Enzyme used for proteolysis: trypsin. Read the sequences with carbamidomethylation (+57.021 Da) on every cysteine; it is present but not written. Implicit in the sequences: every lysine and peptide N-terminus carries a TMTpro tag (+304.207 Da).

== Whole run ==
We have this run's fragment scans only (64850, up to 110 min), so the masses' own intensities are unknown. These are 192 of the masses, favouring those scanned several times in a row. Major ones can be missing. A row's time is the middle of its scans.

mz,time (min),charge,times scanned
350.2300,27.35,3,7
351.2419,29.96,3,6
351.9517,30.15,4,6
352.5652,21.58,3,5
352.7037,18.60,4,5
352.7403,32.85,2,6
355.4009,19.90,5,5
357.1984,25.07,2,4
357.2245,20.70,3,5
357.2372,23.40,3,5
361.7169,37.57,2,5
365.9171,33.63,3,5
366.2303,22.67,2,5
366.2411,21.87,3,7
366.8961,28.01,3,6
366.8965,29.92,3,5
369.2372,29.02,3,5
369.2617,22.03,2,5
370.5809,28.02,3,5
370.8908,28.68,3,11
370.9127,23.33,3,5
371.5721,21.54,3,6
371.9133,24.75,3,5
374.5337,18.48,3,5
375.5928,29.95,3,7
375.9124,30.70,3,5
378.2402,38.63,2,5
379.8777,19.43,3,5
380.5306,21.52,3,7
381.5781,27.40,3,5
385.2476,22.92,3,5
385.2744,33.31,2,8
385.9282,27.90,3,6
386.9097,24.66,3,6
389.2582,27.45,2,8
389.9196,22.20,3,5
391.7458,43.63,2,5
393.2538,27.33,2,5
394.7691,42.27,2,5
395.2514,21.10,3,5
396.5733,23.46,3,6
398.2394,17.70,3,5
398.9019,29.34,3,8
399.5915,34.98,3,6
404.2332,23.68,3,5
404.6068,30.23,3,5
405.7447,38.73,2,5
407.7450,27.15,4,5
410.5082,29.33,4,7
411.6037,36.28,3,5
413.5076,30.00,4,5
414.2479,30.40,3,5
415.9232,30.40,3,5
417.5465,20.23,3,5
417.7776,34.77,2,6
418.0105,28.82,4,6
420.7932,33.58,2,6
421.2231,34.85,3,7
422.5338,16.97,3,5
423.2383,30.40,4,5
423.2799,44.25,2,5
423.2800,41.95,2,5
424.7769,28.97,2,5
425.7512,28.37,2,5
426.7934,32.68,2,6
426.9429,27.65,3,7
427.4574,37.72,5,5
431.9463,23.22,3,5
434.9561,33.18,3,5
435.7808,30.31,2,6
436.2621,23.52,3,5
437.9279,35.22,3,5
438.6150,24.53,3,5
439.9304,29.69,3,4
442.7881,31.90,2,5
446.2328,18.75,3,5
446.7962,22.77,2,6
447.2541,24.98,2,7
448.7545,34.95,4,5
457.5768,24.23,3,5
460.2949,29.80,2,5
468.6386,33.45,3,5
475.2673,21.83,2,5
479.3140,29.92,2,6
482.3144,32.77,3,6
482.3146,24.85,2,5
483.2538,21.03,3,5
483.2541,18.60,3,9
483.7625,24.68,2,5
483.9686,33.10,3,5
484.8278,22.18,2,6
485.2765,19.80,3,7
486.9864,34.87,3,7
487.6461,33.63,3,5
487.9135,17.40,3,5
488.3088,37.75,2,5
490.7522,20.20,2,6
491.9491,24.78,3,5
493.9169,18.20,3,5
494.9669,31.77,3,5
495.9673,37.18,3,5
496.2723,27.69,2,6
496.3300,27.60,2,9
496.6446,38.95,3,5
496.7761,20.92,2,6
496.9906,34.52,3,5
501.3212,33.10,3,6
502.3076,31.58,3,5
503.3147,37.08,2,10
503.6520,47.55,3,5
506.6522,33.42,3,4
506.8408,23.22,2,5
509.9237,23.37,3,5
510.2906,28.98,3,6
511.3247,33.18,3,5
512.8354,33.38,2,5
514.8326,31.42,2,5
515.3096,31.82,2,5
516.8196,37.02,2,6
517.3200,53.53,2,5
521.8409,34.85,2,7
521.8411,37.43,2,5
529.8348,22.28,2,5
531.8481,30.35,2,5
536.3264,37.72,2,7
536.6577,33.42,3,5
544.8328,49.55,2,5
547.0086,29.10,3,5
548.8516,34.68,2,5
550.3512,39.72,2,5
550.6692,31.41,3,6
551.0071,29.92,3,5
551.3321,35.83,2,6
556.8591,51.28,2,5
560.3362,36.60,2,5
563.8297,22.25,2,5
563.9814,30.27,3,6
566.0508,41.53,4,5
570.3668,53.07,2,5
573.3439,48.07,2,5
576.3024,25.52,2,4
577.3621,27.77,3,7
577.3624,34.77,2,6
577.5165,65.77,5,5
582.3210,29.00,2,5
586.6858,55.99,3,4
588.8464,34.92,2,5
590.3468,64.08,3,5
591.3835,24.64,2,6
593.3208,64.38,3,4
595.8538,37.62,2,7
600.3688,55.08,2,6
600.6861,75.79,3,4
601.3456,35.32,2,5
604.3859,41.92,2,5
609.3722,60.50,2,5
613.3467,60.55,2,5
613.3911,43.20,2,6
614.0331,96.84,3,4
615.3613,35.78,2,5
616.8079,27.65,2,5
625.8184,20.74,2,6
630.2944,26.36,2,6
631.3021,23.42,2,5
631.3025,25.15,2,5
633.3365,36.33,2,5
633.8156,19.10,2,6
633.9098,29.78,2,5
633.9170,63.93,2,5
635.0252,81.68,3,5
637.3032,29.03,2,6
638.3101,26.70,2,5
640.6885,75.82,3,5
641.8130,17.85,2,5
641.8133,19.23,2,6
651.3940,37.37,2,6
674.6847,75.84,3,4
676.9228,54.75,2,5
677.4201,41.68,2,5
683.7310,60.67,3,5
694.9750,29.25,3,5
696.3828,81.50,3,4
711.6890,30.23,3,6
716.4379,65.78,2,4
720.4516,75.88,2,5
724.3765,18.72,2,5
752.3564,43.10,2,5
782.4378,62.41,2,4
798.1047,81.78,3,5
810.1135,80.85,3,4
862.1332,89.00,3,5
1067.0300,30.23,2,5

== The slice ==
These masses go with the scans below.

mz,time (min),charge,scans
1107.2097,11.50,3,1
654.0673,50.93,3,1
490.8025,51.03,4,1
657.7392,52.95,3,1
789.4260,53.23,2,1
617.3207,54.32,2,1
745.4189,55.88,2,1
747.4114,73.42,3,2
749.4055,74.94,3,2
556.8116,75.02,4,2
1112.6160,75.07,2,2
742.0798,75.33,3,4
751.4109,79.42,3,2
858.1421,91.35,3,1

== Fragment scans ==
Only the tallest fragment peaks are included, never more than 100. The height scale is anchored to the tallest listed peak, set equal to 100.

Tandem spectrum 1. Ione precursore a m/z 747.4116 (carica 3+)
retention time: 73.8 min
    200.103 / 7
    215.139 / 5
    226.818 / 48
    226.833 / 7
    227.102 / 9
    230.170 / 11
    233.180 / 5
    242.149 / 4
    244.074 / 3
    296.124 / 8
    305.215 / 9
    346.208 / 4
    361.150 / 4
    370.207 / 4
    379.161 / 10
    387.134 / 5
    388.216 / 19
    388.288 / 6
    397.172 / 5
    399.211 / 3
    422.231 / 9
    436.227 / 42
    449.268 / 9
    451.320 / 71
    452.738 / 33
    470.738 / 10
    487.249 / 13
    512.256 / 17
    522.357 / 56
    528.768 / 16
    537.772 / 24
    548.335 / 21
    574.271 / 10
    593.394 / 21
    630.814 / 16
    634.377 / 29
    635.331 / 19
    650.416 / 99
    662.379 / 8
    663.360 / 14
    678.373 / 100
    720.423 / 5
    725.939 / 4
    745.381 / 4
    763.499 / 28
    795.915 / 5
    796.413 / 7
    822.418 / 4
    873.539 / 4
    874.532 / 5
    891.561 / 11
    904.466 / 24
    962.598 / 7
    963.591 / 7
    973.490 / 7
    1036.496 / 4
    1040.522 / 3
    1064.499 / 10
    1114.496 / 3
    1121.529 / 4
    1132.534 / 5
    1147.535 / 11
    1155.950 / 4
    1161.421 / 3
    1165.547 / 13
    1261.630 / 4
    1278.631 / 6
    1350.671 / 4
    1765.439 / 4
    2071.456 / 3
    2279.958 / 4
Putative peptide: GSVNP[Oxidation]ECTLAQLGAAK (low)
Fragment assignments: 451.320 -> y1, 522.357 -> y2, 593.394 -> y3, 650.416 -> y4, 763.499 -> y5, 891.561 -> y6, 962.598 -> y7, 449.268 -> b2, 548.335 -> b3, 662.379 -> b4, 904.466 -> b6, 1064.499 -> b7, 1165.547 -> b8, 1278.631 -> b9, 874.532 -> y6-NH3, 1147.535 -> b8-H2O, 200.103 -> internal-GAA, 242.149 -> internal-LGA, 370.207 -> internal-AQLG, 305.215 -> tag ion

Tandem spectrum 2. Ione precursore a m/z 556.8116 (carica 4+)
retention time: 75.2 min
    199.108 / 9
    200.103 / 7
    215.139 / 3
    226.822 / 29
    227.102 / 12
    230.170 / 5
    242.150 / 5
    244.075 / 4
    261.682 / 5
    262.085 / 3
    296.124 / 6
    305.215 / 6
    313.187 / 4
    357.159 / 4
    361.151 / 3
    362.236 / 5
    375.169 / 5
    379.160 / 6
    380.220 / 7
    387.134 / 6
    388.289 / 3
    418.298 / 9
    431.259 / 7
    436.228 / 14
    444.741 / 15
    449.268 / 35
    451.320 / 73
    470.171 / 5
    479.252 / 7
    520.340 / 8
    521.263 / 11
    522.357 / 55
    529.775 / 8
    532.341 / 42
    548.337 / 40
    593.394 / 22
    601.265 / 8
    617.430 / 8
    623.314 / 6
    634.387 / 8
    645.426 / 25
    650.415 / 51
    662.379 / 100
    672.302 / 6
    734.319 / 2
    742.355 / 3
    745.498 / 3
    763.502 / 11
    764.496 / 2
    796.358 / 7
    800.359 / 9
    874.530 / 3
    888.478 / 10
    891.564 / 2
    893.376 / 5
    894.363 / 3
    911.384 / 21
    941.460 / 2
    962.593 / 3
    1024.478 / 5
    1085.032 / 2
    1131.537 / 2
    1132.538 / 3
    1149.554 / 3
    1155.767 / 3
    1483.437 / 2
Putative peptide: GSVNPECTLAQLGAAK (high)
Fragment assignments: 451.320 -> y1, 522.357 -> y2, 261.682 -> y2²⁺, 593.394 -> y3, 650.415 -> y4, 763.502 -> y5, 891.564 -> y6, 962.593 -> y7, 362.236 -> b1, 449.268 -> b2, 548.337 -> b3, 662.379 -> b4, 888.478 -> b6, 1149.554 -> b8, 874.530 -> y6-NH3, 431.259 -> b2-H2O, 1131.537 -> b8-H2O, 520.340 -> a3, 634.387 -> a4, 199.108 -> internal-PE-CO, 200.103 -> internal-AQ, 215.139 -> internal-TL, 227.102 -> internal-PE, 242.150 -> internal-QL, 244.075 -> internal-CT-H2O, 262.085 -> internal-CT, 313.187 -> internal-LAQ, 357.159 -> internal-CTL-H2O, 375.169 -> internal-CTL, 387.134 -> internal-PEC, 601.265 -> internal-PECTL, 672.302 -> internal-PECTLA, 305.215 -> tag ion, 1132.538 -> b8-H2O 13C

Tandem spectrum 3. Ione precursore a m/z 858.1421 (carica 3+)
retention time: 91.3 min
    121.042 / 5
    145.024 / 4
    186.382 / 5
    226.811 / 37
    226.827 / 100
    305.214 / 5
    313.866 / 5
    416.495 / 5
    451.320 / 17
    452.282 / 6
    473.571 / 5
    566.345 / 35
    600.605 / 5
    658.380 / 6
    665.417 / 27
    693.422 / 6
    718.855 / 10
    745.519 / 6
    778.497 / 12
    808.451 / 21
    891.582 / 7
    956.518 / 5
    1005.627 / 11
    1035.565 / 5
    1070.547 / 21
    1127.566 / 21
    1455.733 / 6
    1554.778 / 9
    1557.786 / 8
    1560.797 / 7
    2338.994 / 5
Putative peptide: FQLDFDGPTEIGGLLVDK (high)
Fragment assignments: 451.320 -> y1, 566.345 -> y2, 665.417 -> y3, 778.497 -> y4, 891.582 -> y5, 1005.627 -> y7, 452.282 -> b1, 693.422 -> b3, 808.451 -> b4, 1070.547 -> b6, 1127.566 -> b7, 305.214 -> tag ion

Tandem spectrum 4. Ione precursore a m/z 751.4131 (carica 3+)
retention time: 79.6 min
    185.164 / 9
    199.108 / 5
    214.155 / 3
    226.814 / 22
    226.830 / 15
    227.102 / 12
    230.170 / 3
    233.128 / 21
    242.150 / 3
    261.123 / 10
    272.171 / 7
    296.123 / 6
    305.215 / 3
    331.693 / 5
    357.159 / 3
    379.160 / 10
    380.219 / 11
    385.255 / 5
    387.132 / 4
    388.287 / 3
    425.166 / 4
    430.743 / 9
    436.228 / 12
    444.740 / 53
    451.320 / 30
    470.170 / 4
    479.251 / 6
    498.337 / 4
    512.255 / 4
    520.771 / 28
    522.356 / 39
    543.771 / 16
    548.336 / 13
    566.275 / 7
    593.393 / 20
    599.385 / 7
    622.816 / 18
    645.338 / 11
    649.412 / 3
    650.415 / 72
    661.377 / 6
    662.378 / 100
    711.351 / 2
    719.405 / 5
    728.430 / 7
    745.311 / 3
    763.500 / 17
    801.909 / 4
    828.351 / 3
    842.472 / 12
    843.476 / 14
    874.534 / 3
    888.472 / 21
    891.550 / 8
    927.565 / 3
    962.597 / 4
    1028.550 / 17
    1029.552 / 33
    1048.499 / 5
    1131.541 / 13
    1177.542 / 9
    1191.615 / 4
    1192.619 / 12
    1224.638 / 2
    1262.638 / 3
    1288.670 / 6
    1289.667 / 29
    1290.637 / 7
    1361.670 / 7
Relative to scan 2, the neutral mass is about 28.00 Da heavier. Shared peaks include scan 2's b6, y1, y2, y3, y4, y5, y6 and y7. Moved by the same mass: scan 2's b8 to 1177.542.
Putative peptide: GSVNPECT[Formyl]LAQLGAAK (fairly high)
Fragment assignments: 451.320 -> y1, 522.356 -> y2, 593.393 -> y3, 650.415 -> y4, 763.500 -> y5, 891.550 -> y6, 962.597 -> y7, 548.336 -> b3, 662.378 -> b4, 888.472 -> b6, 1048.499 -> b7, 1177.542 -> b8, 1290.637 -> b9, 1361.670 -> b10, 874.534 -> y6-NH3, 1262.638 -> a9, 199.108 -> internal-PE-CO, 214.155 -> internal-QL-CO, 227.102 -> internal-PE, 242.150 -> internal-QL, 387.132 -> internal-PEC, 305.215 -> tag ion

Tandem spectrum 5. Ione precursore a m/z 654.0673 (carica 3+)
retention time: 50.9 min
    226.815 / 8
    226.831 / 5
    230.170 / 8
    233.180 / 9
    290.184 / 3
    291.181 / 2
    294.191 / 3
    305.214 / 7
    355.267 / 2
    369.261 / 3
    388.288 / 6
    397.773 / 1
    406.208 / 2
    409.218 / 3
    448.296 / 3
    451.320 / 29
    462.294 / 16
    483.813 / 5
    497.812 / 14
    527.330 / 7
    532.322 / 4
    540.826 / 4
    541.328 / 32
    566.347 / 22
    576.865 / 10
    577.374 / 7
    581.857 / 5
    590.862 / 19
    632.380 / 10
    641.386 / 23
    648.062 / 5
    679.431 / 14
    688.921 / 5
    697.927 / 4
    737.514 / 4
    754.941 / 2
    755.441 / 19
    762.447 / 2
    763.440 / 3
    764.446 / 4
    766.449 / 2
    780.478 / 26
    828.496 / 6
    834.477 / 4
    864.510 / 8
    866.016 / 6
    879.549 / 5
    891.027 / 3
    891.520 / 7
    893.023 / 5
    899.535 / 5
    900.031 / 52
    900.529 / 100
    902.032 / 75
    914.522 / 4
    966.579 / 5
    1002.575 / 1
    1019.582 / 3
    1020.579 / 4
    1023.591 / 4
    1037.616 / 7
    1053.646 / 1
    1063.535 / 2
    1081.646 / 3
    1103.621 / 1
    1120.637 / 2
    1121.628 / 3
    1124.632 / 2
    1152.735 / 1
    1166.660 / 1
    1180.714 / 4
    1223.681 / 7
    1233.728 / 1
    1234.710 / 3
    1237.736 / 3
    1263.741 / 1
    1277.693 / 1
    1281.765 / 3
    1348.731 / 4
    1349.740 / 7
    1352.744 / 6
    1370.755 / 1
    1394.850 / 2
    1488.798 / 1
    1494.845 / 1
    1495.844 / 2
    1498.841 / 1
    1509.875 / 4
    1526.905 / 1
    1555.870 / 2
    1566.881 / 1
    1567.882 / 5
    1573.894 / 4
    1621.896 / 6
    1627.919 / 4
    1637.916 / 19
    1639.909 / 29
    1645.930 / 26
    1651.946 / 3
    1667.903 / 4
Putative peptide: KGEASVTIDK (high)
Fragment assignments: 451.320 -> y1, 566.347 -> y2, 679.431 -> y3, 780.478 -> y4, 879.549 -> y5, 966.579 -> y6, 1037.616 -> y7, 1166.660 -> y8, 1223.681 -> y9, 737.514 -> b1, 369.261 -> b1²⁺, 397.773 -> b2²⁺, 462.294 -> b3²⁺, 497.812 -> b4²⁺, 1081.646 -> b5, 541.328 -> b5²⁺, 1180.714 -> b6, 590.862 -> b6²⁺, 1281.765 -> b7, 641.386 -> b7²⁺, 1394.850 -> b8, 697.927 -> b8²⁺, 1509.875 -> b9, 755.441 -> b9²⁺, 1020.579 -> y7-NH3, 532.322 -> b5-H2O²⁺, 581.857 -> b6-H2O²⁺, 632.380 -> b7-H2O²⁺, 688.921 -> b8-H2O²⁺, 648.062 -> precursor-H2O³⁺, 305.214 -> tag ion

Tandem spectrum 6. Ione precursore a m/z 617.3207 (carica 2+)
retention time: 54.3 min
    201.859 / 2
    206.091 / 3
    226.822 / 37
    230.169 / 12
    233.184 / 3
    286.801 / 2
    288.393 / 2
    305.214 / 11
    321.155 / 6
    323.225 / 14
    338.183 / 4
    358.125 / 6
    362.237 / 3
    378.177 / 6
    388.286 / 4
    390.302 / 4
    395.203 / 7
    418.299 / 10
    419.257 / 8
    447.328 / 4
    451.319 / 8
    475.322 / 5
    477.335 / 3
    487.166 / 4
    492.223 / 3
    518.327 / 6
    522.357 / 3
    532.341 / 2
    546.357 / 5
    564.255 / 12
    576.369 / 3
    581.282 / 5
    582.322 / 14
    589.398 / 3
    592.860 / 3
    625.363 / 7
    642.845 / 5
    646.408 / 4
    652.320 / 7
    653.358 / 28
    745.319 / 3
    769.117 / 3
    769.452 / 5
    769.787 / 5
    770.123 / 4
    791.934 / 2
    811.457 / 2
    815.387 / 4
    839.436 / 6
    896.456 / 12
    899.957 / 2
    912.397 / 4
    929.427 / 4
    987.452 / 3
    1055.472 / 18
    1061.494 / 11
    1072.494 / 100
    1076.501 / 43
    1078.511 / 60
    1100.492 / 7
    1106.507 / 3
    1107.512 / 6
Putative peptide: NYAWGYR (high)
Fragment assignments: 338.183 -> y2, 395.203 -> y3, 581.282 -> y4, 652.320 -> y5, 815.387 -> y6, 419.257 -> b1, 582.322 -> b2, 653.358 -> b3, 839.436 -> b4, 896.456 -> b5, 321.155 -> y2-NH3, 378.177 -> y3-NH3, 564.255 -> y4-NH3, 625.363 -> a3, 305.214 -> tag ion

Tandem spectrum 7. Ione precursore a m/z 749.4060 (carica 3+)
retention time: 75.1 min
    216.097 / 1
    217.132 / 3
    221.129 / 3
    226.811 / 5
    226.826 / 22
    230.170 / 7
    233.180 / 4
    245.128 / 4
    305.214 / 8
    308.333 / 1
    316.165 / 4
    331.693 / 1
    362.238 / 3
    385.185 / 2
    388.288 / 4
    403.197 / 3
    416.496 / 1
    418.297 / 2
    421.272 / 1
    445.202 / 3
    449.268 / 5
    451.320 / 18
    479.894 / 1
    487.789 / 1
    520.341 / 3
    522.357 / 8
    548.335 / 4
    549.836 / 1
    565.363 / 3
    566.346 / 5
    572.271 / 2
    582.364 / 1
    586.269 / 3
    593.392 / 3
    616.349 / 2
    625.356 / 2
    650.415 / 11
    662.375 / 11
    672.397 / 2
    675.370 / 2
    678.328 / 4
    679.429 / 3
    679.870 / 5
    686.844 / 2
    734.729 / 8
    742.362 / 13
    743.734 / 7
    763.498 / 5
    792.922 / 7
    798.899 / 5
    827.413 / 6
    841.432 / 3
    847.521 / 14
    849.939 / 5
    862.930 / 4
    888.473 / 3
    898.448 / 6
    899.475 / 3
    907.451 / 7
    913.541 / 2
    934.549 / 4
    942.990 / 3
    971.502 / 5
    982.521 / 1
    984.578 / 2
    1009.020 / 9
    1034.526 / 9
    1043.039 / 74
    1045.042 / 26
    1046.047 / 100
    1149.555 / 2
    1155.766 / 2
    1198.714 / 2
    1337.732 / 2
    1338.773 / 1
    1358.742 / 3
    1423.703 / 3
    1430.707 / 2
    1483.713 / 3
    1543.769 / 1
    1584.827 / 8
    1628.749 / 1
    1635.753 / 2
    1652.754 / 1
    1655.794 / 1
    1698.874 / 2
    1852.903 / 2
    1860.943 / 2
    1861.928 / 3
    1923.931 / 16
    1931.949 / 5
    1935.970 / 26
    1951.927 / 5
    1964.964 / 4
Putative peptide: unidentified

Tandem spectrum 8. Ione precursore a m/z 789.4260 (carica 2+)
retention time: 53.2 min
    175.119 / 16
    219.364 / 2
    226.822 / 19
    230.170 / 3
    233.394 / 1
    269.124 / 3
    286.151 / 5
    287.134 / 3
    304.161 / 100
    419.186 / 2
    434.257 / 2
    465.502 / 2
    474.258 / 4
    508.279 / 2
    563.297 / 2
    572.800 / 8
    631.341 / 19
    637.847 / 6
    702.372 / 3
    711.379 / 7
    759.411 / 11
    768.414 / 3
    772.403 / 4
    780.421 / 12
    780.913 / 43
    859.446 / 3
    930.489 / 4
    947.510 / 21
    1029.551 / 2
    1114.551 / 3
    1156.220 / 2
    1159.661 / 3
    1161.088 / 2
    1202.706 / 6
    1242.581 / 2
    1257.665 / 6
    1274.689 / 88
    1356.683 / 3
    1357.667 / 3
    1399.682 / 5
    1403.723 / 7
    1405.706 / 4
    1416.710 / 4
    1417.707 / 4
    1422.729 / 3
Putative peptide: EERLDVLDER (high)
Fragment assignments: 175.119 -> y1, 304.161 -> y2, 419.186 -> y3, 631.341 -> y5, 859.446 -> y7, 508.279 -> y8²⁺, 572.800 -> y9²⁺, 434.257 -> b1, 563.297 -> b2, 947.510 -> b5, 474.258 -> b5²⁺, 1159.661 -> b7, 1274.689 -> b8, 637.847 -> b8²⁺, 1403.723 -> b9, 702.372 -> b9²⁺, 286.151 -> y2-H2O, 287.134 -> y2-NH3, 930.489 -> b5-NH3, 1029.551 -> b6-NH3, 1257.665 -> b8-NH3, 780.421 -> precursor-H2O²⁺, 780.913 -> precursor-NH3²⁺

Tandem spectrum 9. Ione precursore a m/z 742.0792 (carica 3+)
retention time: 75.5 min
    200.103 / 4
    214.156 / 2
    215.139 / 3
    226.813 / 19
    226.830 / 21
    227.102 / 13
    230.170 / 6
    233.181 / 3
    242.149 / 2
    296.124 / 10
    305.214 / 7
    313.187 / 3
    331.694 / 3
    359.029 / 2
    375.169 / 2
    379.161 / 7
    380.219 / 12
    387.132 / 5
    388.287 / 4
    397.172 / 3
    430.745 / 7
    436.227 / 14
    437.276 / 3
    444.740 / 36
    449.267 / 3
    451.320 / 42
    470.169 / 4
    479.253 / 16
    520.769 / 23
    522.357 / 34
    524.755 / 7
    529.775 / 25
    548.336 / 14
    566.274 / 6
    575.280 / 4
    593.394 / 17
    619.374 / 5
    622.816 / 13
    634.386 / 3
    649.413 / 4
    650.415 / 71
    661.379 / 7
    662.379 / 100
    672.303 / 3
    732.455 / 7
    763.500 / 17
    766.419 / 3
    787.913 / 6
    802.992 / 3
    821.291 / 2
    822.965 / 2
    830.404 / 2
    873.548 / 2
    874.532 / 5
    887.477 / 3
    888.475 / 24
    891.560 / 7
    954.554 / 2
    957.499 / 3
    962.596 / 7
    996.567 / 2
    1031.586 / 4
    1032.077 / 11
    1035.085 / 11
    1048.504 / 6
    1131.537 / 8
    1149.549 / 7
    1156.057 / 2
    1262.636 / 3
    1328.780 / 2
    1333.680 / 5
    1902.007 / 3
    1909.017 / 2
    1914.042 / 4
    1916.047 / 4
Same neutral mass as scan 2, in a different charge state and at about the same time. Shared peaks include scan 2's b8, y1, y2, y3, y4, y5, y6 and y7.
Putative peptide: GSVNPECTLAQLGAAK (high)
Fragment assignments: 451.320 -> y1, 522.357 -> y2, 593.394 -> y3, 650.415 -> y4, 763.500 -> y5, 891.560 -> y6, 962.596 -> y7, 449.267 -> b2, 548.336 -> b3, 662.379 -> b4, 888.475 -> b6, 1048.504 -> b7, 1149.549 -> b8, 1262.636 -> b9, 1333.680 -> b10, 874.532 -> y6-NH3, 1131.537 -> b8-H2O, 634.386 -> a4, 200.103 -> internal-AQ, 214.156 -> internal-QL-CO, 215.139 -> internal-TL, 227.102 -> internal-PE, 242.149 -> internal-QL, 313.187 -> internal-LAQ, 375.169 -> internal-CTL, 387.132 -> internal-PEC, 672.303 -> internal-PECTLA, 305.214 -> tag ion

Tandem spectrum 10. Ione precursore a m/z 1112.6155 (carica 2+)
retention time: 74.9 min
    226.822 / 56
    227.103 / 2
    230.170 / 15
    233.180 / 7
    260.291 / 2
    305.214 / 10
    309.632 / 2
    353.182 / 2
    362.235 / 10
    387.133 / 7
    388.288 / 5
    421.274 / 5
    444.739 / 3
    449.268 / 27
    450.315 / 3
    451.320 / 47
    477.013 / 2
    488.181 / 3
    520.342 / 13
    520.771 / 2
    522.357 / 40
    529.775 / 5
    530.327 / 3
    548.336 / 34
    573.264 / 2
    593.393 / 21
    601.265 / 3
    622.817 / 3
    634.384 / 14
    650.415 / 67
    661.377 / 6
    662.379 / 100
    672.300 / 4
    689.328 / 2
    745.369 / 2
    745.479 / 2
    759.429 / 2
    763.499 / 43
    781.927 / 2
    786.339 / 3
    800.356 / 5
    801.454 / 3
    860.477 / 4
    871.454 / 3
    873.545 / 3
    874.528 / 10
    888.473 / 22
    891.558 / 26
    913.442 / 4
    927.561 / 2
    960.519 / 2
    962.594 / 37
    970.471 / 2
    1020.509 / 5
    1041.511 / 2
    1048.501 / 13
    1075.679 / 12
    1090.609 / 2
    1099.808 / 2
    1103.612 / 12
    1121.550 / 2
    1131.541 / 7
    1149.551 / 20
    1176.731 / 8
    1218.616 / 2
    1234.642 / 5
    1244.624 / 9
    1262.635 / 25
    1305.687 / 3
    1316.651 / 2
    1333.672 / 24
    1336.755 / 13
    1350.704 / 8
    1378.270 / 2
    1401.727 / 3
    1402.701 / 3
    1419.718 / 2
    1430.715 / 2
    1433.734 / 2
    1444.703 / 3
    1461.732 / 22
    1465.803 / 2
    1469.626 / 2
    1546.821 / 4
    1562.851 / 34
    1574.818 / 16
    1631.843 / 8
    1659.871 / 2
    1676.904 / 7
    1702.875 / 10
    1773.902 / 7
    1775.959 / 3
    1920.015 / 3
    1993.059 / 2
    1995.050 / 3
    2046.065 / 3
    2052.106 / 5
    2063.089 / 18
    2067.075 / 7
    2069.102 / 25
Same neutral mass as scan 9, at another charge. Shared peaks include scan 9's b10, y1, y2, y3, y4, y5, y6 and y7.
Putative peptide: GSVNPECTLAQLGAAK (high)
Fragment assignments: 451.320 -> y1, 522.357 -> y2, 593.393 -> y3, 650.415 -> y4, 763.499 -> y5, 891.558 -> y6, 962.594 -> y7, 1075.679 -> y8, 1176.731 -> y9, 1336.755 -> y10, 1465.803 -> y11, 1562.851 -> y12, 781.927 -> y12²⁺, 1676.904 -> y13, 1775.959 -> y14, 362.235 -> b1, 449.268 -> b2, 548.336 -> b3, 662.379 -> b4, 759.429 -> b5, 888.473 -> b6, 1048.501 -> b7, 1149.551 -> b8, 1262.635 -> b9, 1333.672 -> b10, 1461.732 -> b11, 1574.818 -> b12, 1631.843 -> b13, 1702.875 -> b14, 1773.902 -> b15, 874.528 -> y6-NH3, 1659.871 -> y13-NH3, 530.327 -> b3-H2O, 871.454 -> b6-NH3, 1131.541 -> b8-H2O, 1244.624 -> b9-H2O, 1316.651 -> b10-NH3, 1444.703 -> b11-NH3, 421.274 -> a2, 520.342 -> a3, 634.384 -> a4, 860.477 -> a6, 1020.509 -> a7, 1121.550 -> a8, 1234.642 -> a9, 1305.687 -> a10, 1433.734 -> a11, 1546.821 -> a12, 1103.612 -> precursor-H2O²⁺, 227.103 -> internal-PE, 387.133 -> internal-PEC, 488.181 -> internal-PECT, 601.265 -> internal-PECTL, 672.300 -> internal-PECTLA, 305.214 -> tag ion

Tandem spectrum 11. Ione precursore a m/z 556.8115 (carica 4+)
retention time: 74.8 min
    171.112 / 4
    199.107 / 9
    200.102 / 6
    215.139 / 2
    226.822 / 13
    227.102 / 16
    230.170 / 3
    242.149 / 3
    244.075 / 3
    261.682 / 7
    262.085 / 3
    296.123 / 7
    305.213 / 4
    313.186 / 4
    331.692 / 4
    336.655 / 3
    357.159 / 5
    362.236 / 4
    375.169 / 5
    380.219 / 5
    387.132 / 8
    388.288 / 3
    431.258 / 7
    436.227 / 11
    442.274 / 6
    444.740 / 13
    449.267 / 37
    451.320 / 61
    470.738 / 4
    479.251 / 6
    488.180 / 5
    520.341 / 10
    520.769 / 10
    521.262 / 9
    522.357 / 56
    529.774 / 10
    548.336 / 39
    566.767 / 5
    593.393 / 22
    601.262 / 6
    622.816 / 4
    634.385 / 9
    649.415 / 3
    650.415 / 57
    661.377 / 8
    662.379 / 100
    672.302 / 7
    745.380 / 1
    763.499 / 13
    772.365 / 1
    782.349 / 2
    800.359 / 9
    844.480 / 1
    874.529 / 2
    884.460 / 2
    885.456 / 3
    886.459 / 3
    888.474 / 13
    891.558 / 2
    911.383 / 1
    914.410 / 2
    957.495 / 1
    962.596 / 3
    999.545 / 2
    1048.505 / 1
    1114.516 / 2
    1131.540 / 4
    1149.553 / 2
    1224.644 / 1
The same precursor as scan 2 and at about the same time. The peaks in common include scan 2's y1, y2, y2²⁺, y3, y4, y5, y6 and y7.
Putative peptide: GSVNPECTLAQLGAAK (high)
Fragment assignments: 451.320 -> y1, 522.357 -> y2, 261.682 -> y2²⁺, 593.393 -> y3, 650.415 -> y4, 763.499 -> y5, 891.558 -> y6, 962.596 -> y7, 362.236 -> b1, 449.267 -> b2, 548.336 -> b3, 662.379 -> b4, 888.474 -> b6, 1048.505 -> b7, 1149.553 -> b8, 874.529 -> y6-NH3, 431.258 -> b2-H2O, 1131.540 -> b8-H2O, 520.341 -> a3, 634.385 -> a4, 171.112 -> internal-LG, 199.107 -> internal-PE-CO, 200.102 -> internal-AQ, 215.139 -> internal-TL, 227.102 -> internal-PE, 242.149 -> internal-QL, 244.075 -> internal-CT-H2O, 262.085 -> internal-CT, 313.186 -> internal-LAQ, 357.159 -> internal-CTL-H2O, 375.169 -> internal-CTL, 387.132 -> internal-PEC, 488.180 -> internal-PECT, 601.262 -> internal-PECTL, 672.302 -> internal-PECTLA, 305.213 -> tag ion

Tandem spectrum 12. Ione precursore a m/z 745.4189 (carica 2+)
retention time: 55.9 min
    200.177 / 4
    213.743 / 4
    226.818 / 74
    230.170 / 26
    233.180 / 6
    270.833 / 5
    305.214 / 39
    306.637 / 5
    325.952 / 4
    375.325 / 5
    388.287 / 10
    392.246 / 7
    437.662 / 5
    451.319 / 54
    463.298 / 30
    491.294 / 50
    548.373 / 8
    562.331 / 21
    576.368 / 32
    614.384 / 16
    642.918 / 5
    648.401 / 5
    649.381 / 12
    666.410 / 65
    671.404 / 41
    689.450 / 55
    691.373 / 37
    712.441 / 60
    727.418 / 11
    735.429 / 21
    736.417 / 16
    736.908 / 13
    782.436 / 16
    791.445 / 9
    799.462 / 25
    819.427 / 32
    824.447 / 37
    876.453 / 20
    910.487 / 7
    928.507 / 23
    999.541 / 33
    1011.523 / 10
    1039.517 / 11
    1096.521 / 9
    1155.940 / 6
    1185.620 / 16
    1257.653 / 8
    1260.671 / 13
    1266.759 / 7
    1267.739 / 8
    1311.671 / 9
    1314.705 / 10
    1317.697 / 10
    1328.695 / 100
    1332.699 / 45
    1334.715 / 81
Putative peptide: WAEQGYK (high)
Fragment assignments: 451.319 -> y1, 614.384 -> y2, 671.404 -> y3, 799.462 -> y4, 928.507 -> y5, 999.541 -> y6, 491.294 -> b1, 562.331 -> b2, 691.373 -> b3, 819.427 -> b4, 876.453 -> b5, 1039.517 -> b6, 782.436 -> y4-NH3, 910.487 -> y5-H2O, 463.298 -> a1, 1011.523 -> a6, 736.417 -> precursor-H2O²⁺, 736.908 -> precursor-NH3²⁺, 305.214 -> tag ion

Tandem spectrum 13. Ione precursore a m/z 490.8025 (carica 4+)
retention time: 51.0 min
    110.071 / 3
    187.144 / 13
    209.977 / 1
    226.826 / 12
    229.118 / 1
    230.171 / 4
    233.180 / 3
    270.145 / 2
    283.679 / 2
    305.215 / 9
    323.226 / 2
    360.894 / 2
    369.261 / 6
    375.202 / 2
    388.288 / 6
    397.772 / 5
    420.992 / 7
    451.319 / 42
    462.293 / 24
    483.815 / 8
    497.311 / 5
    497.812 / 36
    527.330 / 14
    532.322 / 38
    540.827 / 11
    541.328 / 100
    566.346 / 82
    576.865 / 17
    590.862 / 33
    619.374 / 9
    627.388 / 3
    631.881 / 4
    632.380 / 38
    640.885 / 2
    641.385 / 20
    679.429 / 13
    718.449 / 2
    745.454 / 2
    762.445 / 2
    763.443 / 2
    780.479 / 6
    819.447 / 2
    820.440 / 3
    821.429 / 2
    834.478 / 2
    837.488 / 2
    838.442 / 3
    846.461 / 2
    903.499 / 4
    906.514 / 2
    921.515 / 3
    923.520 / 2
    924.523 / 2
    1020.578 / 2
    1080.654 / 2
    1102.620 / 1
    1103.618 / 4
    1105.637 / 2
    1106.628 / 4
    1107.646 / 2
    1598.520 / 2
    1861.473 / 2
The same neutral mass as scan 5, in a different charge state and at about the same time. Shared peaks include scan 5's b4²⁺, b5²⁺, b6²⁺, b7²⁺, y1, y2, y3 and y4.
Putative peptide: KGEASVTIDK (high)
Fragment assignments: 451.319 -> y1, 566.346 -> y2, 283.679 -> y2²⁺, 679.429 -> y3, 780.479 -> y4, 369.261 -> b1²⁺, 397.772 -> b2²⁺, 462.293 -> b3²⁺, 497.812 -> b4²⁺, 541.328 -> b5²⁺, 590.862 -> b6²⁺, 641.385 -> b7²⁺, 1020.578 -> y7-NH3, 532.322 -> b5-H2O²⁺, 632.380 -> b7-H2O²⁺, 229.118 -> internal-ID, 305.215 -> tag ion

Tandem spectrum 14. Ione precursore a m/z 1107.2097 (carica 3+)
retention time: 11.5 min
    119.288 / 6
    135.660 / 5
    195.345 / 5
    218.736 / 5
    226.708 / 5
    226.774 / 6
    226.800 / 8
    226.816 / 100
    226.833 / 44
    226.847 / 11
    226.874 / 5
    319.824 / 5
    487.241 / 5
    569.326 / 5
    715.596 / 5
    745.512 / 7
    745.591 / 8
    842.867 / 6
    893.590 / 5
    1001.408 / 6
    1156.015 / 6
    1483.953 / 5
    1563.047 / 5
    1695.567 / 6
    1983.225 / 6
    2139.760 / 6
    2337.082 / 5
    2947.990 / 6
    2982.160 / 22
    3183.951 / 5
Putative peptide: none found

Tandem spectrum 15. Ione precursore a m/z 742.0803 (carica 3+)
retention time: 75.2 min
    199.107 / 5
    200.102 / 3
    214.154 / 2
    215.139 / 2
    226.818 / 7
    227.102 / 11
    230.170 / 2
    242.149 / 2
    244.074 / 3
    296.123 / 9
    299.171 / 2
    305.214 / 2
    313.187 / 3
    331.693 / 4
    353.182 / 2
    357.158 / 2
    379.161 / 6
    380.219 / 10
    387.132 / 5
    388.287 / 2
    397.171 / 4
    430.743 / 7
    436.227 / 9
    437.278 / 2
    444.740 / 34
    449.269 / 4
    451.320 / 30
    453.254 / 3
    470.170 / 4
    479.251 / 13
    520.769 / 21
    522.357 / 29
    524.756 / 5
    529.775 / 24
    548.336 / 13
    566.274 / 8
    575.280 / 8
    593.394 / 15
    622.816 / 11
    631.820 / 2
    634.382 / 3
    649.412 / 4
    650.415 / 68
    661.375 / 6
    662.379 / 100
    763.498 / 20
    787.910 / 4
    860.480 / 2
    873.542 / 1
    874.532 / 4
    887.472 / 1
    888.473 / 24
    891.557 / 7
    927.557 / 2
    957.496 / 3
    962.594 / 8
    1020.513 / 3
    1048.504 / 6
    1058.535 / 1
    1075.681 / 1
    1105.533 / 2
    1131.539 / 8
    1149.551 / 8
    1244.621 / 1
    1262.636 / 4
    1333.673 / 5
The same neutral mass as scan 2, in a different charge state and at about the same time. The peaks in common include that scan's b8, y1, y2, y3, y4, y5, y6 and y7.
Putative peptide: GSVNPECTLAQLGAAK (high)
Fragment assignments: 451.320 -> y1, 522.357 -> y2, 593.394 -> y3, 650.415 -> y4, 763.498 -> y5, 891.557 -> y6, 962.594 -> y7, 1075.681 -> y8, 449.269 -> b2, 548.336 -> b3, 662.379 -> b4, 888.473 -> b6, 1048.504 -> b7, 1149.551 -> b8, 1262.636 -> b9, 1333.673 -> b10, 874.532 -> y6-NH3, 1131.539 -> b8-H2O, 1244.621 -> b9-H2O, 634.382 -> a4, 860.480 -> a6, 1020.513 -> a7, 199.107 -> internal-PE-CO, 200.102 -> internal-AQ, 214.154 -> internal-QL-CO, 215.139 -> internal-TL, 227.102 -> internal-PE, 242.149 -> internal-QL, 299.171 -> internal-QLG, 313.187 -> internal-LAQ, 387.132 -> internal-PEC, 305.214 -> tag ion

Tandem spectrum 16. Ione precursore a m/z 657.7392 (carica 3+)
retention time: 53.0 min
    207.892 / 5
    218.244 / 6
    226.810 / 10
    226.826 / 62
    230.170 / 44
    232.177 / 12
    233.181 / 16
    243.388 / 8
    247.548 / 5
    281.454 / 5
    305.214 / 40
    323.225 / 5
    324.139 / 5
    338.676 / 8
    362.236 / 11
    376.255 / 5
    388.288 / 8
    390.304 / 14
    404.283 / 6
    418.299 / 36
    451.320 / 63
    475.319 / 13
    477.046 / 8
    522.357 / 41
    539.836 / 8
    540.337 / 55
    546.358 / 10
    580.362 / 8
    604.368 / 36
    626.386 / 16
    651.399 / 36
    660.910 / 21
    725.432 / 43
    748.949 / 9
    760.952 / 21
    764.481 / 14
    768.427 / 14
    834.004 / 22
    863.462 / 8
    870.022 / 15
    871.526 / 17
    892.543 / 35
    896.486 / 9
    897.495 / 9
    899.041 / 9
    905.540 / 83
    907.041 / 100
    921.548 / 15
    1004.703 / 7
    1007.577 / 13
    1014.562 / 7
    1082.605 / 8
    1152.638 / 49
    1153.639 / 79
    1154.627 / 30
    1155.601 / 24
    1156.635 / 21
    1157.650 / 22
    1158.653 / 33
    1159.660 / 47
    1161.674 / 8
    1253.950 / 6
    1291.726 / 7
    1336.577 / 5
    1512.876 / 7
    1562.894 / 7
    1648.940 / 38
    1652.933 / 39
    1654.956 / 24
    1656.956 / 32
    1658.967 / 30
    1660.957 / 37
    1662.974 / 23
Putative peptide: GLGKDQIEAK (high)
Fragment assignments: 451.320 -> y1, 522.357 -> y2, 651.399 -> y3, 764.481 -> y4, 892.543 -> y5, 1007.577 -> y6, 748.949 -> y8²⁺, 362.236 -> b1, 475.319 -> b2, 540.337 -> b5²⁺, 604.368 -> b6²⁺, 660.910 -> b7²⁺, 725.432 -> b8²⁺, 760.952 -> b9²⁺, 305.214 -> tag ion

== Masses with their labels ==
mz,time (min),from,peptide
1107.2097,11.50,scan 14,unassigned
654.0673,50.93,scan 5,KGEASVTIDK
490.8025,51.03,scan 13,KGEASVTIDK
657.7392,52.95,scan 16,GLGKDQIEAK
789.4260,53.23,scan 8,EERLDVLDER
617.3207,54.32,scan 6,NYAWGYR
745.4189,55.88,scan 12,WAEQGYK
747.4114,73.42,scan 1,GSVNP[Oxidation]ECTLAQLGAAK (uncertain)
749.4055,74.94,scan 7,unassigned
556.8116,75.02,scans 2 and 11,GSVNPECTLAQLGAAK
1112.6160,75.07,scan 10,GSVNPECTLAQLGAAK
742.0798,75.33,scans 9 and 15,GSVNPECTLAQLGAAK
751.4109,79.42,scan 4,GSVNPECT[Formyl]LAQLGAAK
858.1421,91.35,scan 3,FQLDFDGPTEIGGLLVDK